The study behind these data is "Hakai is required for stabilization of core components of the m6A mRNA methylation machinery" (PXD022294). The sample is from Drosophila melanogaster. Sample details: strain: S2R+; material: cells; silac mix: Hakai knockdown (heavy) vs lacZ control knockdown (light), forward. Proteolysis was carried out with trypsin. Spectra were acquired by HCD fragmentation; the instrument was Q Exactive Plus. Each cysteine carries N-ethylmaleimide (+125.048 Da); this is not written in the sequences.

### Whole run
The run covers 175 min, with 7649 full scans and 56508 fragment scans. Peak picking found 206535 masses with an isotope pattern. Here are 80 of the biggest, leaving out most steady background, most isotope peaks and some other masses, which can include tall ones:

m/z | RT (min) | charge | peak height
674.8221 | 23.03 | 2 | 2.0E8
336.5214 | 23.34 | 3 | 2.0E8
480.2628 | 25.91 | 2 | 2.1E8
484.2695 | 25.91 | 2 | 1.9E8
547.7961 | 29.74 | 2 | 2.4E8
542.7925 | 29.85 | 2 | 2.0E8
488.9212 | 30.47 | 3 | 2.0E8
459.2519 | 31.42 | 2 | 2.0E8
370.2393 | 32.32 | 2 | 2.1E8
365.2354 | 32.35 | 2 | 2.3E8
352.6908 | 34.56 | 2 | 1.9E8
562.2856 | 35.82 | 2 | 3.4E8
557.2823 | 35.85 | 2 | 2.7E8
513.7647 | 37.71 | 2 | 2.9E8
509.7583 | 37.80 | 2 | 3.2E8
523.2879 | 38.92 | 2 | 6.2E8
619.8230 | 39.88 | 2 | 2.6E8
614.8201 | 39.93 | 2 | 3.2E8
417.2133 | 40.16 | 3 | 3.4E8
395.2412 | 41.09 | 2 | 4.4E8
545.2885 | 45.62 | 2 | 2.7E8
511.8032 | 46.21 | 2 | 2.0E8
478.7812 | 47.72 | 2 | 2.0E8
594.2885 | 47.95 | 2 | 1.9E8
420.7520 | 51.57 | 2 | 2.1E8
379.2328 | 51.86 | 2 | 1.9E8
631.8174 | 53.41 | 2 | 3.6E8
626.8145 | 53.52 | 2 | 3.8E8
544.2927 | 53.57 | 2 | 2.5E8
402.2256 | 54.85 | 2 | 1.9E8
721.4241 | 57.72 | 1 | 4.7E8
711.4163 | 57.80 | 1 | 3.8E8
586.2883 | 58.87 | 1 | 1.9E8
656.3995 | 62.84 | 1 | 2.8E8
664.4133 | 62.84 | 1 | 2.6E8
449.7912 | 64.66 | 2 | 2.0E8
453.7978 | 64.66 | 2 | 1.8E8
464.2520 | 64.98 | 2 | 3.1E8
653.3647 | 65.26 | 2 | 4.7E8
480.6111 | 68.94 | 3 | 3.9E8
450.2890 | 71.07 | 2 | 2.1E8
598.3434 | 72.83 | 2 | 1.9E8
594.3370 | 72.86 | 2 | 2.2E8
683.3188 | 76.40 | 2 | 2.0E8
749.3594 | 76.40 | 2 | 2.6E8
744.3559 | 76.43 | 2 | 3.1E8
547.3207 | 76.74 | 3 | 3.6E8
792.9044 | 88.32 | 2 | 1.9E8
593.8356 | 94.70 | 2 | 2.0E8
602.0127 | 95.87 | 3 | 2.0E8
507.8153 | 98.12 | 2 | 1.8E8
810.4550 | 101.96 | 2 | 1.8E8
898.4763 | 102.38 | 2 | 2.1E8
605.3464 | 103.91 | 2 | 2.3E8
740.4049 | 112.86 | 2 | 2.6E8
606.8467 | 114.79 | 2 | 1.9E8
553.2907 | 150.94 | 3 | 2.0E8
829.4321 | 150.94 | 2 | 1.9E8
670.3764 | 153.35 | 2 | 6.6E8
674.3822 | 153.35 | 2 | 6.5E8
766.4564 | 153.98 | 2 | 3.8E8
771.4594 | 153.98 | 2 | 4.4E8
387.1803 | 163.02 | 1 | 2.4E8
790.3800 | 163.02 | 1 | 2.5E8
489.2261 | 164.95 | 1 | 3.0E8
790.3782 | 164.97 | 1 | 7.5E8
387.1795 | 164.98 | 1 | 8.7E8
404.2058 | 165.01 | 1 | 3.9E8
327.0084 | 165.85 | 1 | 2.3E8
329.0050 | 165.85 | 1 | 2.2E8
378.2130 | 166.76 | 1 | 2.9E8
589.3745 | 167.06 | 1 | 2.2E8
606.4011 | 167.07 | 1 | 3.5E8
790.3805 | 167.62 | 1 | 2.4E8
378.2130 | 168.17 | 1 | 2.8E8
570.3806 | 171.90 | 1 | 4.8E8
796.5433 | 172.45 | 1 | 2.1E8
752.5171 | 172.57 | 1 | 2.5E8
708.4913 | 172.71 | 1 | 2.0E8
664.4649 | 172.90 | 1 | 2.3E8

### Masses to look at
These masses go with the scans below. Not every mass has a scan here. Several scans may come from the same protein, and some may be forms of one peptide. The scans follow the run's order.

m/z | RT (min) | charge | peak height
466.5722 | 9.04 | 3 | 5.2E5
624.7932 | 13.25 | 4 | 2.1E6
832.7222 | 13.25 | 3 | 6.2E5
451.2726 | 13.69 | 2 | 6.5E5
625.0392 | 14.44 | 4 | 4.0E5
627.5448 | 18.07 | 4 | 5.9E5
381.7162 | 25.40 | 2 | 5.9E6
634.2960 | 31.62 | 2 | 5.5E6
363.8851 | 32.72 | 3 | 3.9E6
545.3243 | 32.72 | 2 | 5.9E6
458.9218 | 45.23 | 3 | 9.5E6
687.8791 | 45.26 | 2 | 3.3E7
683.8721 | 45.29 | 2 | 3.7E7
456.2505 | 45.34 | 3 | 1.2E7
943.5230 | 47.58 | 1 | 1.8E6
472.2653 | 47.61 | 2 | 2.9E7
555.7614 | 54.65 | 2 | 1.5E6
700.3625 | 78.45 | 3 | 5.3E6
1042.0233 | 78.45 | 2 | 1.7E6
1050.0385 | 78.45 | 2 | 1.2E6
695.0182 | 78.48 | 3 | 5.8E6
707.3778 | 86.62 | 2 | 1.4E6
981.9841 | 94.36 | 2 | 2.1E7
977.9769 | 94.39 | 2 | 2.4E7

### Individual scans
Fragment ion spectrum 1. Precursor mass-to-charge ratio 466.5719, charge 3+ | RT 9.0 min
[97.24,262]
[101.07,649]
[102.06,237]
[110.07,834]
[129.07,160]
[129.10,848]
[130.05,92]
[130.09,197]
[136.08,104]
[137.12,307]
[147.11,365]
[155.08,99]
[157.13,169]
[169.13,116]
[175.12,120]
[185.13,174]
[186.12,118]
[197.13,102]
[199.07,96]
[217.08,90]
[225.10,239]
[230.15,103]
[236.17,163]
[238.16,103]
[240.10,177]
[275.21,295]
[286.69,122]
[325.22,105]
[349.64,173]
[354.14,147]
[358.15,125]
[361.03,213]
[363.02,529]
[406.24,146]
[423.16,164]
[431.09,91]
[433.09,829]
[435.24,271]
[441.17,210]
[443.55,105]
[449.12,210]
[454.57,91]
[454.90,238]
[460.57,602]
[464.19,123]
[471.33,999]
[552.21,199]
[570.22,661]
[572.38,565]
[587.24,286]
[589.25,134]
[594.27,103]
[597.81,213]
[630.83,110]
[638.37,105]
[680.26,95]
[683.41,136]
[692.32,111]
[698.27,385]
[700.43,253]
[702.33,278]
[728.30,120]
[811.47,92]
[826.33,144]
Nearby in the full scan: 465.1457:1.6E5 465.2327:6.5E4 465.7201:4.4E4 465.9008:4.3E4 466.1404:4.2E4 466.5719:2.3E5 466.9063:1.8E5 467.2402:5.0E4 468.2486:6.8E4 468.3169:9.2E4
Sequence: HSESEQQTPVKK
Match confidence: very strong
Identified fragments: 147.11 = y1, 275.21 = y2, 471.33 = y4, 236.17 = y4++, 572.38 = y5, 286.69 = y5++, 700.43 = y6, 630.83 = y11++, 225.10 = b2, 354.14 = b3, 441.17 = b4, 570.22 = b5, 698.27 = b6, 349.64 = b6++, 826.33 = b7, 464.19 = b8++, 129.10 = y1-H2O, 130.09 = y1-NH3, 683.41 = y6-NH3, 811.47 = y7-NH3, 406.24 = y7-NH3++, 423.16 = b4-H2O, 552.21 = b5-H2O, 680.26 = b6-H2O, 460.57 = p-H2O+++, 169.13 = internal PV-CO, 197.13 = internal PV, 199.07 = internal SE-H2O, 217.08 = internal SE, 325.22 = internal PVK, 101.07 = immonium Q, 102.06 = immonium E, 110.07 = immonium H

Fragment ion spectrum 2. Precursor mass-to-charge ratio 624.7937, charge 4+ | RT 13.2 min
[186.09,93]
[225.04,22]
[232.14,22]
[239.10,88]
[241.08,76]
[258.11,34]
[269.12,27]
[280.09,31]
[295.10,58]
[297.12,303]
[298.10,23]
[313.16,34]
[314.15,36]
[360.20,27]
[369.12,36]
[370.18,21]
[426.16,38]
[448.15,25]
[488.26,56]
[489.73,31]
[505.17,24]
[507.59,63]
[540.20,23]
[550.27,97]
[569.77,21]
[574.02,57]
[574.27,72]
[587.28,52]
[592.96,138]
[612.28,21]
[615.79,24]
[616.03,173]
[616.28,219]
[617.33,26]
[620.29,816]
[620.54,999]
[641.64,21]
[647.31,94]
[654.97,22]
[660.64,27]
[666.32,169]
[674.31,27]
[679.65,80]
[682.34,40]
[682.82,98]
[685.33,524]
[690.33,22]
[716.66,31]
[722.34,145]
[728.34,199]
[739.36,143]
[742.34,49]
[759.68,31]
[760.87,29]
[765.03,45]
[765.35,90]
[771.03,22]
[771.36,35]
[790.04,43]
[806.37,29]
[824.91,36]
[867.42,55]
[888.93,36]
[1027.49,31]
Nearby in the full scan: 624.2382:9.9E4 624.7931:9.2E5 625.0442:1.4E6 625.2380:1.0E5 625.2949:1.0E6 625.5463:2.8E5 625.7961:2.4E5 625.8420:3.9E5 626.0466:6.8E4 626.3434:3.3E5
Sequence: QGQEGGYQQRPSGQQQGGHQQGR
Match confidence: very strong
Identified fragments: 232.14 = y2, 360.20 = y3, 488.26 = y4, 313.16 = y5++, 682.34 = y6, 739.36 = y7, 370.18 = y7++, 867.42 = y8, 682.82 = y13++, 760.87 = y14++, 507.59 = y14+++, 824.91 = y15++, 550.27 = y15+++, 888.93 = y16++, 592.96 = y16+++, 647.31 = y17+++, 666.32 = y18+++, 1027.49 = y19++, 685.33 = y19+++, 728.34 = y20+++, 771.03 = y21+++, 790.04 = y22+++, 186.09 = b2, 314.15 = b3, 722.34 = y7-NH3, 489.73 = y9-NH3++, 674.31 = y13-NH3++, 297.12 = b3-NH3, 426.16 = b4-NH3, 540.20 = b6-NH3, 742.34 = b14-H2O++, 806.37 = b15-H2O++, 620.29 = p-H2O++++, 620.54 = p-NH3++++, 258.11 = internal QE, 771.36 = y21+++ iso1

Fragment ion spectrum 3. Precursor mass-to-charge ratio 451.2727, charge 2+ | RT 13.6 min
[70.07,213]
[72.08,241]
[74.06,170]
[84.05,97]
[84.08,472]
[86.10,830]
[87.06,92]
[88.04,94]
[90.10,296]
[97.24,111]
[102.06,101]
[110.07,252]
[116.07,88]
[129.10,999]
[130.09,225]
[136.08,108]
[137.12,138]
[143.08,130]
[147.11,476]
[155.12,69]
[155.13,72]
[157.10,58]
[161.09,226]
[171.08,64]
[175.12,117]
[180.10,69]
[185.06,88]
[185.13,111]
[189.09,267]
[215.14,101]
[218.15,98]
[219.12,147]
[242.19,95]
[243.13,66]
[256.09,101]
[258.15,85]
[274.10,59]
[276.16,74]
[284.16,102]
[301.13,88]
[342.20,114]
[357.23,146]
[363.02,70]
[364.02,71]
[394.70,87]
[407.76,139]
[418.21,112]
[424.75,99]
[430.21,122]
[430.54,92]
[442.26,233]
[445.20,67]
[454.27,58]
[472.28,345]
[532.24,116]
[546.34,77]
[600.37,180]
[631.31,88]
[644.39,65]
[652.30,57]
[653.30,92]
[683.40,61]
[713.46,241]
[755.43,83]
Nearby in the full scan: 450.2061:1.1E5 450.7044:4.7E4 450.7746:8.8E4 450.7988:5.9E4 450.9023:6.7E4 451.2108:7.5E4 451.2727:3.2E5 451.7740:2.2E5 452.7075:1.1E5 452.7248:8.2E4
Sequence: STLVPKEK
Match confidence: moderate
Identified fragments: 147.11 = y1, 276.16 = y2, 600.37 = y5, 713.46 = y6, 357.23 = y6++, 407.76 = y7++, 189.09 = b2, 755.43 = b7, 129.10 = y1-H2O, 130.09 = y1-NH3, 258.15 = y2-H2O, 171.08 = b2-H2O, 284.16 = b3-H2O, 161.09 = a2, 442.26 = p-H2O++, 454.27 = internal VPKE, 70.07 = immonium P, 72.08 = immonium V, 74.06 = immonium T, 84.05 = immonium E-H2O, 84.08 = immonium K-NH3, 86.10 = immonium L/I, 102.06 = immonium E

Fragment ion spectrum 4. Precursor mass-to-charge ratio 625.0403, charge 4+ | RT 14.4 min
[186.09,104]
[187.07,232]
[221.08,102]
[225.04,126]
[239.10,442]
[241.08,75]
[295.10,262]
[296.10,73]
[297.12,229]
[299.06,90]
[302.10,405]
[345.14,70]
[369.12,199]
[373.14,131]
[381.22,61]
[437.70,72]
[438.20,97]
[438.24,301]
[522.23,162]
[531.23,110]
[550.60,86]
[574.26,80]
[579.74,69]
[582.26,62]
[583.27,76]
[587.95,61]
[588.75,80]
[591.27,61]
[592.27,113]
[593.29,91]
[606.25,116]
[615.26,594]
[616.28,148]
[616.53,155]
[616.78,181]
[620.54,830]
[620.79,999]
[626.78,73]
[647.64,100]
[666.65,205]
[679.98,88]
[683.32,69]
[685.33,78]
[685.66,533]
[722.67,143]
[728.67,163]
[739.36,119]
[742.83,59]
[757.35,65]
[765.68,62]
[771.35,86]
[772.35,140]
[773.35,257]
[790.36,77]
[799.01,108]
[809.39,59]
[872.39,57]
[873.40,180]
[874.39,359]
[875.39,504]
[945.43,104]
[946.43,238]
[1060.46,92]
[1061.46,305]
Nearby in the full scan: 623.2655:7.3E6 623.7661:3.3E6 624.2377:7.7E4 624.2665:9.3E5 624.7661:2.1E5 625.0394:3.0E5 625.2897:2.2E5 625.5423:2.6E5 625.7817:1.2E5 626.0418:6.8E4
Sequence: QGQEGGYQQRPSGQ[Deamidated]QQGGHQQGR
Match confidence: very weak
Alternatives: QGQEGGYQQRPSGQQ[Deamidated]QGGHQQGR - very weak; QGQEGGYQQRPSGQQQ[Deamidated]GGHQQGR - very weak; Q[Deamidated]GQEGGYQQRPSGQQQGGHQQGR - very weak
Same sequence; the site is what is uncertain.
Identified fragments (best match): 739.36 = y7, 683.32 = y13++, 550.60 = y15+++, 593.29 = y16+++, 647.64 = y17+++, 666.65 = y18+++, 685.66 = y19+++, 728.67 = y20+++, 790.36 = y22+++, 186.09 = b2, 297.12 = b3-NH3, 742.83 = b14-H2O++, 620.54 = p-H2O++++, 620.79 = p-NH3++++

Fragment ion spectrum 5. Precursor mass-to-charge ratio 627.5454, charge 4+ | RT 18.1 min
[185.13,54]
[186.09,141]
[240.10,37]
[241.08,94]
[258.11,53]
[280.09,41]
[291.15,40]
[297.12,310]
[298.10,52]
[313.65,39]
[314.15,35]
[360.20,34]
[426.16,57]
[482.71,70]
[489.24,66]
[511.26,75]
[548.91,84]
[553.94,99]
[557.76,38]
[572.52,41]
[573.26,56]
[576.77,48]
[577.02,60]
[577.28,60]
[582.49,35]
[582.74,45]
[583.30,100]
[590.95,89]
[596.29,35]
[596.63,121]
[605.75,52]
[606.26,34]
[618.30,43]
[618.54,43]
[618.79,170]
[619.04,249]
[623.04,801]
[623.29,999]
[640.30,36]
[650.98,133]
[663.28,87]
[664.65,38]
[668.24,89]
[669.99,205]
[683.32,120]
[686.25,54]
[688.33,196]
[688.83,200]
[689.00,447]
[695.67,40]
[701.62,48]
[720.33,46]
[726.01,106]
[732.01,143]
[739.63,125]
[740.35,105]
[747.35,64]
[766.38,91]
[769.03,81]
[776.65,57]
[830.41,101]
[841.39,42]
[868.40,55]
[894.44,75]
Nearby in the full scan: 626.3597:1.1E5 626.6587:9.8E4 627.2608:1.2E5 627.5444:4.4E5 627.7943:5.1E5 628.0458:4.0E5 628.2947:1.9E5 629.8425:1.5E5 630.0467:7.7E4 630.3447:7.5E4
Sequence: QGQEGGYQQRPPGQQQGGHEQGR
Match confidence: very strong
Identified fragments: 360.20 = y3, 489.24 = y4, 313.65 = y5++, 683.32 = y6, 868.40 = y8, 688.33 = y13++, 766.38 = y14++, 511.26 = y14+++, 830.41 = y15++, 553.94 = y15+++, 894.44 = y16++, 596.63 = y16+++, 650.98 = y17+++, 669.99 = y18+++, 689.00 = y19+++, 732.01 = y20+++, 186.09 = b2, 314.15 = b3, 297.12 = b3-NH3, 426.16 = b4-NH3, 557.76 = b10-H2O++, 747.35 = b14-H2O++, 623.04 = p-H2O++++, 623.29 = p-NH3++++, 240.10 = internal QE-H2O, 258.11 = internal QE, 688.83 = y13++ iso1

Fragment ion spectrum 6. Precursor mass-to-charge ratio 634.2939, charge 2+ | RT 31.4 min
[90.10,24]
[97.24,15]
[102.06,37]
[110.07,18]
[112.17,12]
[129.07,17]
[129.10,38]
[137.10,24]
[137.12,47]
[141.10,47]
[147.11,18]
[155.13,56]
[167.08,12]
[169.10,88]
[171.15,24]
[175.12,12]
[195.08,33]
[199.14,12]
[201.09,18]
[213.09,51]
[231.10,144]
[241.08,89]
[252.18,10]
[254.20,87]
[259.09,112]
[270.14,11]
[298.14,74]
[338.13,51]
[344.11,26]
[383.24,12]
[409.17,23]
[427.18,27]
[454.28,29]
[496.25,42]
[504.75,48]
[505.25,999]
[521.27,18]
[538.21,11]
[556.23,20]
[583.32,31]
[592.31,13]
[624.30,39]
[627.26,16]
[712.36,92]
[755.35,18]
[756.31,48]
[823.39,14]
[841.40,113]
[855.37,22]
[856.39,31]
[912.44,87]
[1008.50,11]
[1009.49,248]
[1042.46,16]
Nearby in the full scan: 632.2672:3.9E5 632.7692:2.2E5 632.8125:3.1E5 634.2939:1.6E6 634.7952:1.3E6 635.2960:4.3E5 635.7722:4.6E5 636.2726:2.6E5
Sequence: EEPAEEEAEVK[Label:13C(6)15N(2)]
Match confidence: very strong
Identified fragments: 155.13 = y1, 254.20 = y2, 383.24 = y3, 454.28 = y4, 583.32 = y5, 712.36 = y6, 841.40 = y7, 912.44 = y8, 1009.49 = y9, 505.25 = y9++, 259.09 = b2, 427.18 = b4, 556.23 = b5, 137.12 = y1-H2O, 823.39 = y7-H2O, 496.25 = y9-H2O++, 241.08 = b2-H2O, 338.13 = b3-H2O, 409.17 = b4-H2O, 538.21 = b5-H2O, 102.06 = a1, 231.10 = a2, 141.10 = internal PA-CO, 169.10 = internal PA, 201.09 = internal AE, 298.14 = internal EPA, 627.26 = internal PAEEEA

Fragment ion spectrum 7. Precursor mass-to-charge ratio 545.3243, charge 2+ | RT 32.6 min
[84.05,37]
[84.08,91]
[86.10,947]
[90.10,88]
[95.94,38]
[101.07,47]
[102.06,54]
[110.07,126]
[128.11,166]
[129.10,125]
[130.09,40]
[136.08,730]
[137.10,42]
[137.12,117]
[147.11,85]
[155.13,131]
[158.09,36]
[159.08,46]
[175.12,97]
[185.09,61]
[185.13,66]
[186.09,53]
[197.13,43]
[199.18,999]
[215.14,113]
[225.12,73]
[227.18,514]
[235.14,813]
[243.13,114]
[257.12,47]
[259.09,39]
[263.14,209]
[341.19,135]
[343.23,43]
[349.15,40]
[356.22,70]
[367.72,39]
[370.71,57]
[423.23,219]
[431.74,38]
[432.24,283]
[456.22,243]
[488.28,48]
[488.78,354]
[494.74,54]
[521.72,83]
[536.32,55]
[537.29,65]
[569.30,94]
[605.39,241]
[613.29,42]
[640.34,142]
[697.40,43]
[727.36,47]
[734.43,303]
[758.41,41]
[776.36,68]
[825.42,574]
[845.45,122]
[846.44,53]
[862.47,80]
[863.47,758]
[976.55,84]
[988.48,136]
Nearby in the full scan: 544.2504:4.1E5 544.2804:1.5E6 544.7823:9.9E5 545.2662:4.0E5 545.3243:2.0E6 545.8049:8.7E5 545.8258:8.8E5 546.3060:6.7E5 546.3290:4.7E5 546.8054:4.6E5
Sequence: LLEEGNLR[Label:13C(6)15N(4)]K[Label:13C(6)15N(2)]
Match confidence: very strong
Identified fragments: 155.13 = y1, 605.39 = y5, 734.43 = y6, 367.72 = y6++, 863.47 = y7, 432.24 = y7++, 976.55 = y8, 488.78 = y8++, 227.18 = b2, 356.22 = b3, 137.12 = y1-H2O, 846.44 = y7-NH3, 423.23 = y7-H2O++, 199.18 = a2, 536.32 = p-H2O++, 215.14 = internal LE-CO, 225.12 = internal LE-H2O, 243.13 = internal LE, 259.09 = internal EE, 84.05 = immonium E-H2O, 86.10 = immonium L/I, 102.06 = immonium E

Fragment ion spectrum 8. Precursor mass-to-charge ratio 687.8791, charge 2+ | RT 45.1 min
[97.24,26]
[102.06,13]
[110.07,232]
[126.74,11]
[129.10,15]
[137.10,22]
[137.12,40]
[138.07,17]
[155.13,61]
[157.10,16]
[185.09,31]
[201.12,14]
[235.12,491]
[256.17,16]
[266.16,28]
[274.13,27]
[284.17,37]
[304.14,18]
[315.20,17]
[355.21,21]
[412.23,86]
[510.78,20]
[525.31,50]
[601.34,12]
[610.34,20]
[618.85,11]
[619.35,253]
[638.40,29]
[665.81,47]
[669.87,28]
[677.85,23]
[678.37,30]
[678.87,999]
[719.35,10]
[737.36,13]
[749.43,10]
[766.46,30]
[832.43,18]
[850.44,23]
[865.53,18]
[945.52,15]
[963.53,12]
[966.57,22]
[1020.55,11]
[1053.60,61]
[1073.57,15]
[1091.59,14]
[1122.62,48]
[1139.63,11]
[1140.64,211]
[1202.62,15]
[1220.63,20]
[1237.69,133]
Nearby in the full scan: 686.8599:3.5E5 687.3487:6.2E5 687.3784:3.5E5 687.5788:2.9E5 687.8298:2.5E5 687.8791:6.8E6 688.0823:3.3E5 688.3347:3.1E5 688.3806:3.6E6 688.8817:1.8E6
Sequence: HPSSTVQILGAEK[Label:13C(6)15N(2)]
Match confidence: very strong
Identified fragments: 155.13 = y1, 284.17 = y2, 355.21 = y3, 412.23 = y4, 525.31 = y5, 638.40 = y6, 766.46 = y7, 865.53 = y8, 966.57 = y9, 1053.60 = y10, 1140.64 = y11, 1237.69 = y12, 619.35 = y12++, 235.12 = b2, 737.36 = b7, 850.44 = b8, 963.53 = b9, 1020.55 = b10, 510.78 = b10++, 1091.59 = b11, 1220.63 = b12, 137.12 = y1-H2O, 266.16 = y2-H2O, 749.43 = y7-NH3, 1122.62 = y11-H2O, 610.34 = y12-H2O++, 304.14 = b3-H2O, 719.35 = b7-H2O, 832.43 = b8-H2O, 945.52 = b9-H2O, 1073.57 = b11-H2O, 1202.62 = b12-H2O, 678.87 = p-H2O++, 157.10 = internal PS-CO, 185.09 = internal PS, 201.12 = internal TV, 102.06 = immonium E, 110.07 = immonium H

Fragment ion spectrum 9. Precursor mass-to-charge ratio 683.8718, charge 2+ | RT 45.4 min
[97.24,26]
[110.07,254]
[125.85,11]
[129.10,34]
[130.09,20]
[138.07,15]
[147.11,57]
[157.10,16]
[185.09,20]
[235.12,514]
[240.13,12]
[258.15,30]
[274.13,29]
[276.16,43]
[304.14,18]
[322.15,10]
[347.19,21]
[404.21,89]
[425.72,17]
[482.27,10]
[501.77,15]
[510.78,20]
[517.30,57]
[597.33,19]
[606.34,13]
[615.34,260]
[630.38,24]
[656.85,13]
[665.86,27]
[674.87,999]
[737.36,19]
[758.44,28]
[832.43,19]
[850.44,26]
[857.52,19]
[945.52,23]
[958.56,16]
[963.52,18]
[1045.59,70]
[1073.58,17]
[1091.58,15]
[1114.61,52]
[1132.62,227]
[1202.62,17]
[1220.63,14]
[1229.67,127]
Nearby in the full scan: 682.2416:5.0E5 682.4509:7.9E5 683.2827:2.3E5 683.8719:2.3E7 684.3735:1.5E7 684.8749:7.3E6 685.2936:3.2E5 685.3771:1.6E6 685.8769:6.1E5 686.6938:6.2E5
Against scan 8, this peptide measures about 8.01 Da lighter. Recurring here: scan 8's b2, b7, b8, b9, b10++, b11 and b12. Moved by the same mass: scan 8's y1 to 147.11, y2 to 276.16, y3 to 347.19, y4 to 404.21, y5 to 517.30.
Sequence: HPSSTVQILGAEK
Match confidence: very strong
Identified fragments: 147.11 = y1, 276.16 = y2, 347.19 = y3, 404.21 = y4, 517.30 = y5, 630.38 = y6, 758.44 = y7, 857.52 = y8, 958.56 = y9, 1045.59 = y10, 1132.62 = y11, 1229.67 = y12, 615.34 = y12++, 235.12 = b2, 322.15 = b3, 737.36 = b7, 850.44 = b8, 425.72 = b8++, 963.52 = b9, 482.27 = b9++, 510.78 = b10++, 1091.58 = b11, 1220.63 = b12, 129.10 = y1-H2O, 130.09 = y1-NH3, 258.15 = y2-H2O, 1114.61 = y11-H2O, 606.34 = y12-H2O++, 304.14 = b3-H2O, 832.43 = b8-H2O, 945.52 = b9-H2O, 501.77 = b10-H2O++, 1073.58 = b11-H2O, 1202.62 = b12-H2O, 674.87 = p-H2O++, 157.10 = internal PS-CO, 185.09 = internal PS, 110.07 = immonium H

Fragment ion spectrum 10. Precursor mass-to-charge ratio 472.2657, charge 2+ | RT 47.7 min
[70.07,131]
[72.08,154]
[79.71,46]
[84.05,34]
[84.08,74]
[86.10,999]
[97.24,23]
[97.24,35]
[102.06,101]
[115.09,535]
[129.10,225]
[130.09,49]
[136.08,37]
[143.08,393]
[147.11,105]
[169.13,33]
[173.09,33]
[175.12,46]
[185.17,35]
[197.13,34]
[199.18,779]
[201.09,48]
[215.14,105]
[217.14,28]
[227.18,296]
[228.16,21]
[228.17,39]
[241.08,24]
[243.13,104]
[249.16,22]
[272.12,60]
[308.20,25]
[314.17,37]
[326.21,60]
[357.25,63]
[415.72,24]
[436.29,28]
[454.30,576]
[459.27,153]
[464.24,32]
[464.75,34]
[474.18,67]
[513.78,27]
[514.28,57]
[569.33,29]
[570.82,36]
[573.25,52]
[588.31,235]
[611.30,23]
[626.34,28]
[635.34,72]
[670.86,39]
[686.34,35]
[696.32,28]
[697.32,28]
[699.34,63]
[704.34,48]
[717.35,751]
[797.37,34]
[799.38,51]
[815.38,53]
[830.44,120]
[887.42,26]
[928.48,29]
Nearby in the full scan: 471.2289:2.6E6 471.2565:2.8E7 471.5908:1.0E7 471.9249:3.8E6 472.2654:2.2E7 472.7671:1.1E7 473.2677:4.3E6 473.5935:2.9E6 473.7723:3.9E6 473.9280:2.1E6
Compared with scan 7, this peptide measures about 146.12 Da lighter. Recurring here: that scan's b2. Moved by the same mass, divided by the ion's charge: that scan's y5 to 459.27 (y4 here), y6 to 588.31 (y5 here), y7 to 717.35 (y6 here), y8 to 830.44 (y7 here), y8++ to 415.72 (y7++ here).
Sequence: LLEEGNLR
Match confidence: very strong
Identified fragments: 175.12 = y1, 459.27 = y4, 588.31 = y5, 717.35 = y6, 830.44 = y7, 415.72 = y7++, 227.18 = b2, 699.34 = y6-H2O, 199.18 = a2, 215.14 = internal LE-CO, 243.13 = internal LE, 84.05 = immonium E-H2O, 86.10 = immonium L/I, 102.06 = immonium E
Further peaks fit a co-eluting peptide: AAEIVKDDDPPIK/3 at m/z 470.92, with 143.08 = b2, 147.11 = y1, 272.12 = b3, 357.25 = y3, 454.30 = y4, 569.33 = y5, 799.38 = y7

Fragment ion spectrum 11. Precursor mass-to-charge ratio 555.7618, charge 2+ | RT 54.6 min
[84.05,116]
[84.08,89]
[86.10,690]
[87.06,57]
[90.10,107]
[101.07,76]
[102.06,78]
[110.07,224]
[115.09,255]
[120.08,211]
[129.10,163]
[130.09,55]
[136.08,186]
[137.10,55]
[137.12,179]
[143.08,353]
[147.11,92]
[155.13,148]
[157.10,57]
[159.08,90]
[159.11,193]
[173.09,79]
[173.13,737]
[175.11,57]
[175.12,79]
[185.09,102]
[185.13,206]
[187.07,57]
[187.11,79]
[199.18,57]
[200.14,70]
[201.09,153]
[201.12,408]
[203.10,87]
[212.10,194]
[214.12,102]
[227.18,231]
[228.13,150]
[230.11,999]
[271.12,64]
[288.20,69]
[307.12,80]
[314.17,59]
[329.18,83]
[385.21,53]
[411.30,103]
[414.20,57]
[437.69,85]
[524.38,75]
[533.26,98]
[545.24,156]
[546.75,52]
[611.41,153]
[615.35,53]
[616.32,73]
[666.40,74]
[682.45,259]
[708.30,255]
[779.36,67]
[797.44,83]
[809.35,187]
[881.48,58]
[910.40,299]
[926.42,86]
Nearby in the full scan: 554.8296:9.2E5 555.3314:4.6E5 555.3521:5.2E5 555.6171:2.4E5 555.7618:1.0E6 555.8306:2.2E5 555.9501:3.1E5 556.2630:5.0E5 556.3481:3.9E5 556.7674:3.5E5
Sequence: SLTTYMNDR[Label:13C(6)15N(4)]
Match confidence: very strong
Identified fragments: 185.13 = y1, 414.20 = y3, 545.24 = y4, 708.30 = y5, 809.35 = y6, 910.40 = y7, 201.12 = b2, 385.21 = b4-H2O, 173.13 = a2, 546.75 = p-H2O++, 86.10 = immonium L/I, 87.06 = immonium N, 136.08 = immonium Y

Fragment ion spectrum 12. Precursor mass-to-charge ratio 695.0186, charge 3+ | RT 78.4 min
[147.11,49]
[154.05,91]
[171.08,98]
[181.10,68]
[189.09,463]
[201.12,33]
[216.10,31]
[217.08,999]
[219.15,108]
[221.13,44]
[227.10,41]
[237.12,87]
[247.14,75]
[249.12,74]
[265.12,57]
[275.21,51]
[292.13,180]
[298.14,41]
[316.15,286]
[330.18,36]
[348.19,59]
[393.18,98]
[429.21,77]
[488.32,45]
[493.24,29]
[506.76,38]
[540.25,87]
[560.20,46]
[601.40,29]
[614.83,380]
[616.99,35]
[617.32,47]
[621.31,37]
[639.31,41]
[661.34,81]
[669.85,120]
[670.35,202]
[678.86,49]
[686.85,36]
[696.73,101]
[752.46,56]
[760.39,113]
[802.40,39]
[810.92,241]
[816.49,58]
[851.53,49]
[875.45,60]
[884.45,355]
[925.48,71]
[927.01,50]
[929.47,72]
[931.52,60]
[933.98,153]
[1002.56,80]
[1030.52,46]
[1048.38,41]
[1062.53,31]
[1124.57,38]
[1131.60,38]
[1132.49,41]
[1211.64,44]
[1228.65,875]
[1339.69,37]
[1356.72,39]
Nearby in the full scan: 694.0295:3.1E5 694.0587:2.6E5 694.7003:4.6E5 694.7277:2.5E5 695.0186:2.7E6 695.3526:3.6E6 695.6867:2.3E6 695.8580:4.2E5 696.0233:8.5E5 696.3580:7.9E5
Sequence: SEVFTYQPEADNTLNVKK
Match confidence: very strong
Identified fragments: 147.11 = y1, 275.21 = y2, 488.32 = y4, 601.40 = y5, 816.49 = y7, 931.52 = y8, 1002.56 = y9, 1131.60 = y10, 1228.65 = y11, 614.83 = y11++, 1356.72 = y12, 678.86 = y12++, 760.39 = y13++, 810.92 = y14++, 884.45 = y15++, 933.98 = y16++, 217.08 = b2, 316.15 = b3, 1211.64 = y11-NH3, 1339.69 = y12-NH3, 669.85 = y12-H2O++, 670.35 = y12-NH3++, 802.40 = y14-NH3++, 875.45 = y15-H2O++, 925.48 = y16-NH3++, 298.14 = b3-H2O, 189.09 = a2, 216.10 = internal NT, 219.15 = internal VF-CO, 221.13 = internal FT-CO, 227.10 = internal PE, 237.12 = internal TY-CO, 247.14 = internal VF, 249.12 = internal FT, 265.12 = internal TY, 292.13 = internal YQ, 330.18 = internal VFT-H2O, 348.19 = internal VFT, 393.18 = internal TYQ, 540.25 = internal FTYQ

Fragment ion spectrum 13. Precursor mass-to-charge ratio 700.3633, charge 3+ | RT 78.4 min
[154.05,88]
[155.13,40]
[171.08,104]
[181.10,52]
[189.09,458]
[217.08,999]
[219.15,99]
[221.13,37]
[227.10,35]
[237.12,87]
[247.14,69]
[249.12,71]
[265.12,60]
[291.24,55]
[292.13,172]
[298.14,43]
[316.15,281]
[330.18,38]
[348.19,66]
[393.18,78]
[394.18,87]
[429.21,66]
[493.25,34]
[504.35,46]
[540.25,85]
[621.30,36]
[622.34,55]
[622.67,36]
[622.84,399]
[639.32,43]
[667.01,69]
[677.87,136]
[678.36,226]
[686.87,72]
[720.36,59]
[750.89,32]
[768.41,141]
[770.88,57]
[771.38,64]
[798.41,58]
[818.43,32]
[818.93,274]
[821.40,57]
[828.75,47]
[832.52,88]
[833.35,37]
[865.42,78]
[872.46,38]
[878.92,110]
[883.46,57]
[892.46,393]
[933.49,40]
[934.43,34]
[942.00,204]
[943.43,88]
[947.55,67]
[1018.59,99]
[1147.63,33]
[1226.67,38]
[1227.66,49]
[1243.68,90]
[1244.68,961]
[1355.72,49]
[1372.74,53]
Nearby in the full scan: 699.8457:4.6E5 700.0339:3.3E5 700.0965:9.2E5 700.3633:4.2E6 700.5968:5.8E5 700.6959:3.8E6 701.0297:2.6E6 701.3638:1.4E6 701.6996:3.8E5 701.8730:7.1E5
Relative to scan 12, this peptide measures about 16.03 Da heavier. Recurring here: that scan's b2 and b3. Moved by the same mass: scan 12's y2 to 291.24, y4 to 504.35, y7 to 832.52, y8 to 947.55, y9 to 1018.59.
Sequence: SEVFTYQPEADNTLNVK[Label:13C(6)15N(2)]K[Label:13C(6)15N(2)]
Match confidence: very strong
Identified fragments: 155.13 = y1, 291.24 = y2, 504.35 = y4, 832.52 = y7, 947.55 = y8, 1018.59 = y9, 1147.63 = y10, 1244.68 = y11, 622.84 = y11++, 1372.74 = y12, 686.87 = y12++, 768.41 = y13++, 818.93 = y14++, 892.46 = y15++, 942.00 = y16++, 217.08 = b2, 316.15 = b3, 1226.67 = y11-H2O, 1227.66 = y11-NH3, 1355.72 = y12-NH3, 677.87 = y12-H2O++, 678.36 = y12-NH3++, 883.46 = y15-H2O++, 933.49 = y16-NH3++, 298.14 = b3-H2O, 934.43 = b8-H2O, 189.09 = a2, 219.15 = internal VF-CO, 221.13 = internal FT-CO, 227.10 = internal PE, 237.12 = internal TY-CO, 247.14 = internal VF, 249.12 = internal FT, 265.12 = internal TY, 292.13 = internal YQ, 330.18 = internal VFT-H2O, 348.19 = internal VFT, 393.18 = internal TYQ, 540.25 = internal FTYQ

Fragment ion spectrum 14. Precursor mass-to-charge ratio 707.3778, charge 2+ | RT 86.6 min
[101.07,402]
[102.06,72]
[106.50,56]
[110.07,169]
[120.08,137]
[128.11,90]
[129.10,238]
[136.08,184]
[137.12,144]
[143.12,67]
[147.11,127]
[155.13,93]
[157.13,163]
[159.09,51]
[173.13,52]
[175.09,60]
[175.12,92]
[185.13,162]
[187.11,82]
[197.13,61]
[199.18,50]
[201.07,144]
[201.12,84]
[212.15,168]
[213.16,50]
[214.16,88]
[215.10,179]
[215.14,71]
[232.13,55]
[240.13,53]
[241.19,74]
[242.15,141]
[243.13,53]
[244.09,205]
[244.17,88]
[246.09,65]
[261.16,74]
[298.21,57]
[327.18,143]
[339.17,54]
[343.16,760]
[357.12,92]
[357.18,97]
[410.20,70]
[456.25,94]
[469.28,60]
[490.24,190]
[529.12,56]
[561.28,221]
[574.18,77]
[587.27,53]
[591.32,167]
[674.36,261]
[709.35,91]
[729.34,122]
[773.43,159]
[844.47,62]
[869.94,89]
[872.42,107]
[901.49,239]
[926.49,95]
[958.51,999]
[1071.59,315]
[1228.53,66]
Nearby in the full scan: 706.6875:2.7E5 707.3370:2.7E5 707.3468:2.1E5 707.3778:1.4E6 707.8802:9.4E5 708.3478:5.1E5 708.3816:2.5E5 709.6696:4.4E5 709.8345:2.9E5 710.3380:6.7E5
Sequence: VDQLGGAVLAYDGK[Label:13C(6)15N(2)]
Match confidence: very strong
Identified fragments: 155.13 = y1, 212.15 = y2, 327.18 = y3, 490.24 = y4, 561.28 = y5, 674.36 = y6, 773.43 = y7, 844.47 = y8, 901.49 = y9, 958.51 = y10, 1071.59 = y11, 215.10 = b2, 343.16 = b3, 456.25 = b4, 137.12 = y1-H2O, 591.32 = y12-H2O++, 187.11 = a2, 157.13 = internal LA-CO, 185.13 = internal LA, 213.16 = internal VL, 214.16 = internal QL-CO, 242.15 = internal QL, 244.09 = internal DQ, 357.18 = internal DQL, 101.07 = immonium Q, 136.08 = immonium Y

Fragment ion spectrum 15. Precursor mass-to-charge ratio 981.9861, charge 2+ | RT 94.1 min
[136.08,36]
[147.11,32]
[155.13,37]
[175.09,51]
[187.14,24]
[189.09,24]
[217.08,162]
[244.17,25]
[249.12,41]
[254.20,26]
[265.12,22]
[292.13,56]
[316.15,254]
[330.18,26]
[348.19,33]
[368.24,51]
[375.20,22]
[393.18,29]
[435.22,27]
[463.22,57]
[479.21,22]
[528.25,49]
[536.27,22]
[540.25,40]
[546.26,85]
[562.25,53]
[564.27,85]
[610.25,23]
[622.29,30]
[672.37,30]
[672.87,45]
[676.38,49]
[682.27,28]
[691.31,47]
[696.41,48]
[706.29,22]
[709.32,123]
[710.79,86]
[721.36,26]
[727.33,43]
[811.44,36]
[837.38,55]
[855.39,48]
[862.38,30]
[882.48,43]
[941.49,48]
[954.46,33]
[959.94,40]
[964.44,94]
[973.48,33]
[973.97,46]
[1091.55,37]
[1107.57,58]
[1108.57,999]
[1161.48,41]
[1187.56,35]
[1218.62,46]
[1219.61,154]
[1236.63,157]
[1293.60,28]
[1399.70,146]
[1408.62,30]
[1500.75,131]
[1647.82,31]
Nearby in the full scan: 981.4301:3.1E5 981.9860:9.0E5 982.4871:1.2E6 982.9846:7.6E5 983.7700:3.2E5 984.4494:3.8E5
Against scan 13, this peptide measures about 136.11 Da lighter. The peaks in common include scan 13's b2, b3 and y1. Shifted by that mass: scan 13's y4 to 368.24 (y3 here), y7 to 696.41 (y6 here), y8 to 811.44 (y7 here), y9 to 882.48 (y8 here), y11 to 1108.57 (y10 here).
Sequence: SEVFTYQPEADNTLNVK[Label:13C(6)15N(2)]
Match confidence: very strong
Identified fragments: 155.13 = y1, 254.20 = y2, 368.24 = y3, 696.41 = y6, 811.44 = y7, 882.48 = y8, 1108.57 = y10, 1236.63 = y11, 1399.70 = y12, 1500.75 = y13, 1647.82 = y14, 217.08 = b2, 316.15 = b3, 463.22 = b4, 564.27 = b5, 727.33 = b6, 855.39 = b7, 1091.55 = y10-NH3, 1218.62 = y11-H2O, 1219.61 = y11-NH3, 546.26 = b5-H2O, 709.32 = b6-H2O, 837.38 = b7-H2O, 189.09 = a2, 435.22 = a4, 536.27 = a5, 973.48 = p-NH3++, 249.12 = internal FT, 265.12 = internal TY, 292.13 = internal YQ, 330.18 = internal VFT-H2O, 348.19 = internal VFT, 393.18 = internal TYQ, 540.25 = internal FTYQ, 136.08 = immonium Y, 973.97 = p-NH3++ iso1

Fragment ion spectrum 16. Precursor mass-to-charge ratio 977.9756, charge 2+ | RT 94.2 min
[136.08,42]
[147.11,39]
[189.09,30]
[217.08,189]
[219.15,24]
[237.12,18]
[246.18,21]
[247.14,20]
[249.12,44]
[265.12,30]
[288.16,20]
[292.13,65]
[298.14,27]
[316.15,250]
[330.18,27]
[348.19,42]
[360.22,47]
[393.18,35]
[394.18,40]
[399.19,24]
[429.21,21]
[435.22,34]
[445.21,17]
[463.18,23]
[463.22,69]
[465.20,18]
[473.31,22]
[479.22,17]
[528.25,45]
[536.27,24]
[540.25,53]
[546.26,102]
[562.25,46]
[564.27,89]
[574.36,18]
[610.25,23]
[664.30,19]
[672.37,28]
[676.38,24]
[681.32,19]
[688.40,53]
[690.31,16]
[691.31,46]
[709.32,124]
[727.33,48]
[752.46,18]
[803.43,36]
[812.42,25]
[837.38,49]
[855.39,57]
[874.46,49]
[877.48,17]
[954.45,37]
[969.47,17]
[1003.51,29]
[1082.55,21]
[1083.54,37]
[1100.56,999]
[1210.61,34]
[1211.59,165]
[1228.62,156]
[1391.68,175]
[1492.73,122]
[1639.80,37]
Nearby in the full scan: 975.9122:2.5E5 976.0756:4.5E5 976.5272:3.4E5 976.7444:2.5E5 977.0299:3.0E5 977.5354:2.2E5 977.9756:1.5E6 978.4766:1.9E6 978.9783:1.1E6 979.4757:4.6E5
Compared with scan 15, this peptide measures about 8.02 Da lighter. Recurring here: that scan's b2, b3, b4, b5, b6 and b7. Moved by the same mass: scan 15's y2 to 246.18, y3 to 360.22, y6 to 688.40, y7 to 803.43, y8 to 874.46.
Sequence: SEVFTYQPEADNTLNVK
Match confidence: very strong
Identified fragments: 147.11 = y1, 246.18 = y2, 360.22 = y3, 473.31 = y4, 574.36 = y5, 688.40 = y6, 803.43 = y7, 874.46 = y8, 1003.51 = y9, 1100.56 = y10, 1228.62 = y11, 1391.68 = y12, 1492.73 = y13, 1639.80 = y14, 217.08 = b2, 316.15 = b3, 463.22 = b4, 564.27 = b5, 727.33 = b6, 855.39 = b7, 1082.55 = y10-H2O, 1083.54 = y10-NH3, 1210.61 = y11-H2O, 1211.59 = y11-NH3, 298.14 = b3-H2O, 445.21 = b4-H2O, 546.26 = b5-H2O, 709.32 = b6-H2O, 837.38 = b7-H2O, 189.09 = a2, 288.16 = a3, 435.22 = a4, 536.27 = a5, 219.15 = internal VF-CO, 237.12 = internal TY-CO, 247.14 = internal VF, 249.12 = internal FT, 265.12 = internal TY, 292.13 = internal YQ, 330.18 = internal VFT-H2O, 348.19 = internal VFT, 393.18 = internal TYQ, 540.25 = internal FTYQ, 136.08 = immonium Y

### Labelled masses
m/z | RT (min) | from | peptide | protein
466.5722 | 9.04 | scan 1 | HSESEQQTPVKK | nop5
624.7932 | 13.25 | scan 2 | QGQEGGYQQRPSGQQQGGHQQGR | AGO2
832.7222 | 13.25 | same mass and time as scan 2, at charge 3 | QGQEGGYQQRPSGQQQGGHQQGR | AGO2
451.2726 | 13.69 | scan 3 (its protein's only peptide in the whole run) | STLVPKEK (uncertain) | RH06474p (Q8IGJ2), if the peptide is right (rests on one peptide)
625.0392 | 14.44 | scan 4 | QGQEGGYQQRPSGQ[Deamidated]QQGGHQQGR (site uncertain) | AGO2
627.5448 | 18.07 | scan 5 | QGQEGGYQQRPPGQQQGGHEQGR | AGO2
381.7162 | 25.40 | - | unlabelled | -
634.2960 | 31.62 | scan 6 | EEPAEEEAEVK[Label:13C(6)15N(2)] | nop5
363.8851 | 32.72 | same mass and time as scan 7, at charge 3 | LLEEGNLR[Label:13C(6)15N(4)]K[Label:13C(6)15N(2)] | nop5
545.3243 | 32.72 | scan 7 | LLEEGNLR[Label:13C(6)15N(4)]K[Label:13C(6)15N(2)] | nop5
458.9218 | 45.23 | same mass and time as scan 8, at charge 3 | HPSSTVQILGAEK[Label:13C(6)15N(2)] | nop5
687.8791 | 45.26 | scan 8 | HPSSTVQILGAEK[Label:13C(6)15N(2)] | nop5
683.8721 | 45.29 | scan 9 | HPSSTVQILGAEK | nop5
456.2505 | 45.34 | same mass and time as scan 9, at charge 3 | HPSSTVQILGAEK | nop5
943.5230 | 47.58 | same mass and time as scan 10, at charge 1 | LLEEGNLR | nop5
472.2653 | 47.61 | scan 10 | LLEEGNLR | nop5
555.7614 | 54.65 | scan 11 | SLTTYMNDR[Label:13C(6)15N(4)] | AGO2
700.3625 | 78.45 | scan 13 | SEVFTYQPEADNTLNVK[Label:13C(6)15N(2)]K[Label:13C(6)15N(2)] | nop5
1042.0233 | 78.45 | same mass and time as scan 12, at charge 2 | SEVFTYQPEADNTLNVKK | nop5
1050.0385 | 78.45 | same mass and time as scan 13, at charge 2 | SEVFTYQPEADNTLNVK[Label:13C(6)15N(2)]K[Label:13C(6)15N(2)] | nop5
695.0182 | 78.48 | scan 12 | SEVFTYQPEADNTLNVKK | nop5
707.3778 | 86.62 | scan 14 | VDQLGGAVLAYDGK[Label:13C(6)15N(2)] | AGO2
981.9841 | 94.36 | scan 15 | SEVFTYQPEADNTLNVK[Label:13C(6)15N(2)] | nop5
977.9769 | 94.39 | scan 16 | SEVFTYQPEADNTLNVK | nop5

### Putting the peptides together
- Scans 1, 6, 7, 8, 9, 10, 12, 13, 15 and 16: 7 peptides of Nucleolar protein 58 (nop5, Q9VM69). These scans cover residues 312-324, 398-406, 424-441 and 445-467 of its 511 residues.
- Scans 2, 4, 5, 11 and 14: 4 peptides of Protein argonaute-2 (AGO2, Q9VUQ5). These scans cover residues 173-195, 265-287, 457-470 and 516-524 of its 1214 residues.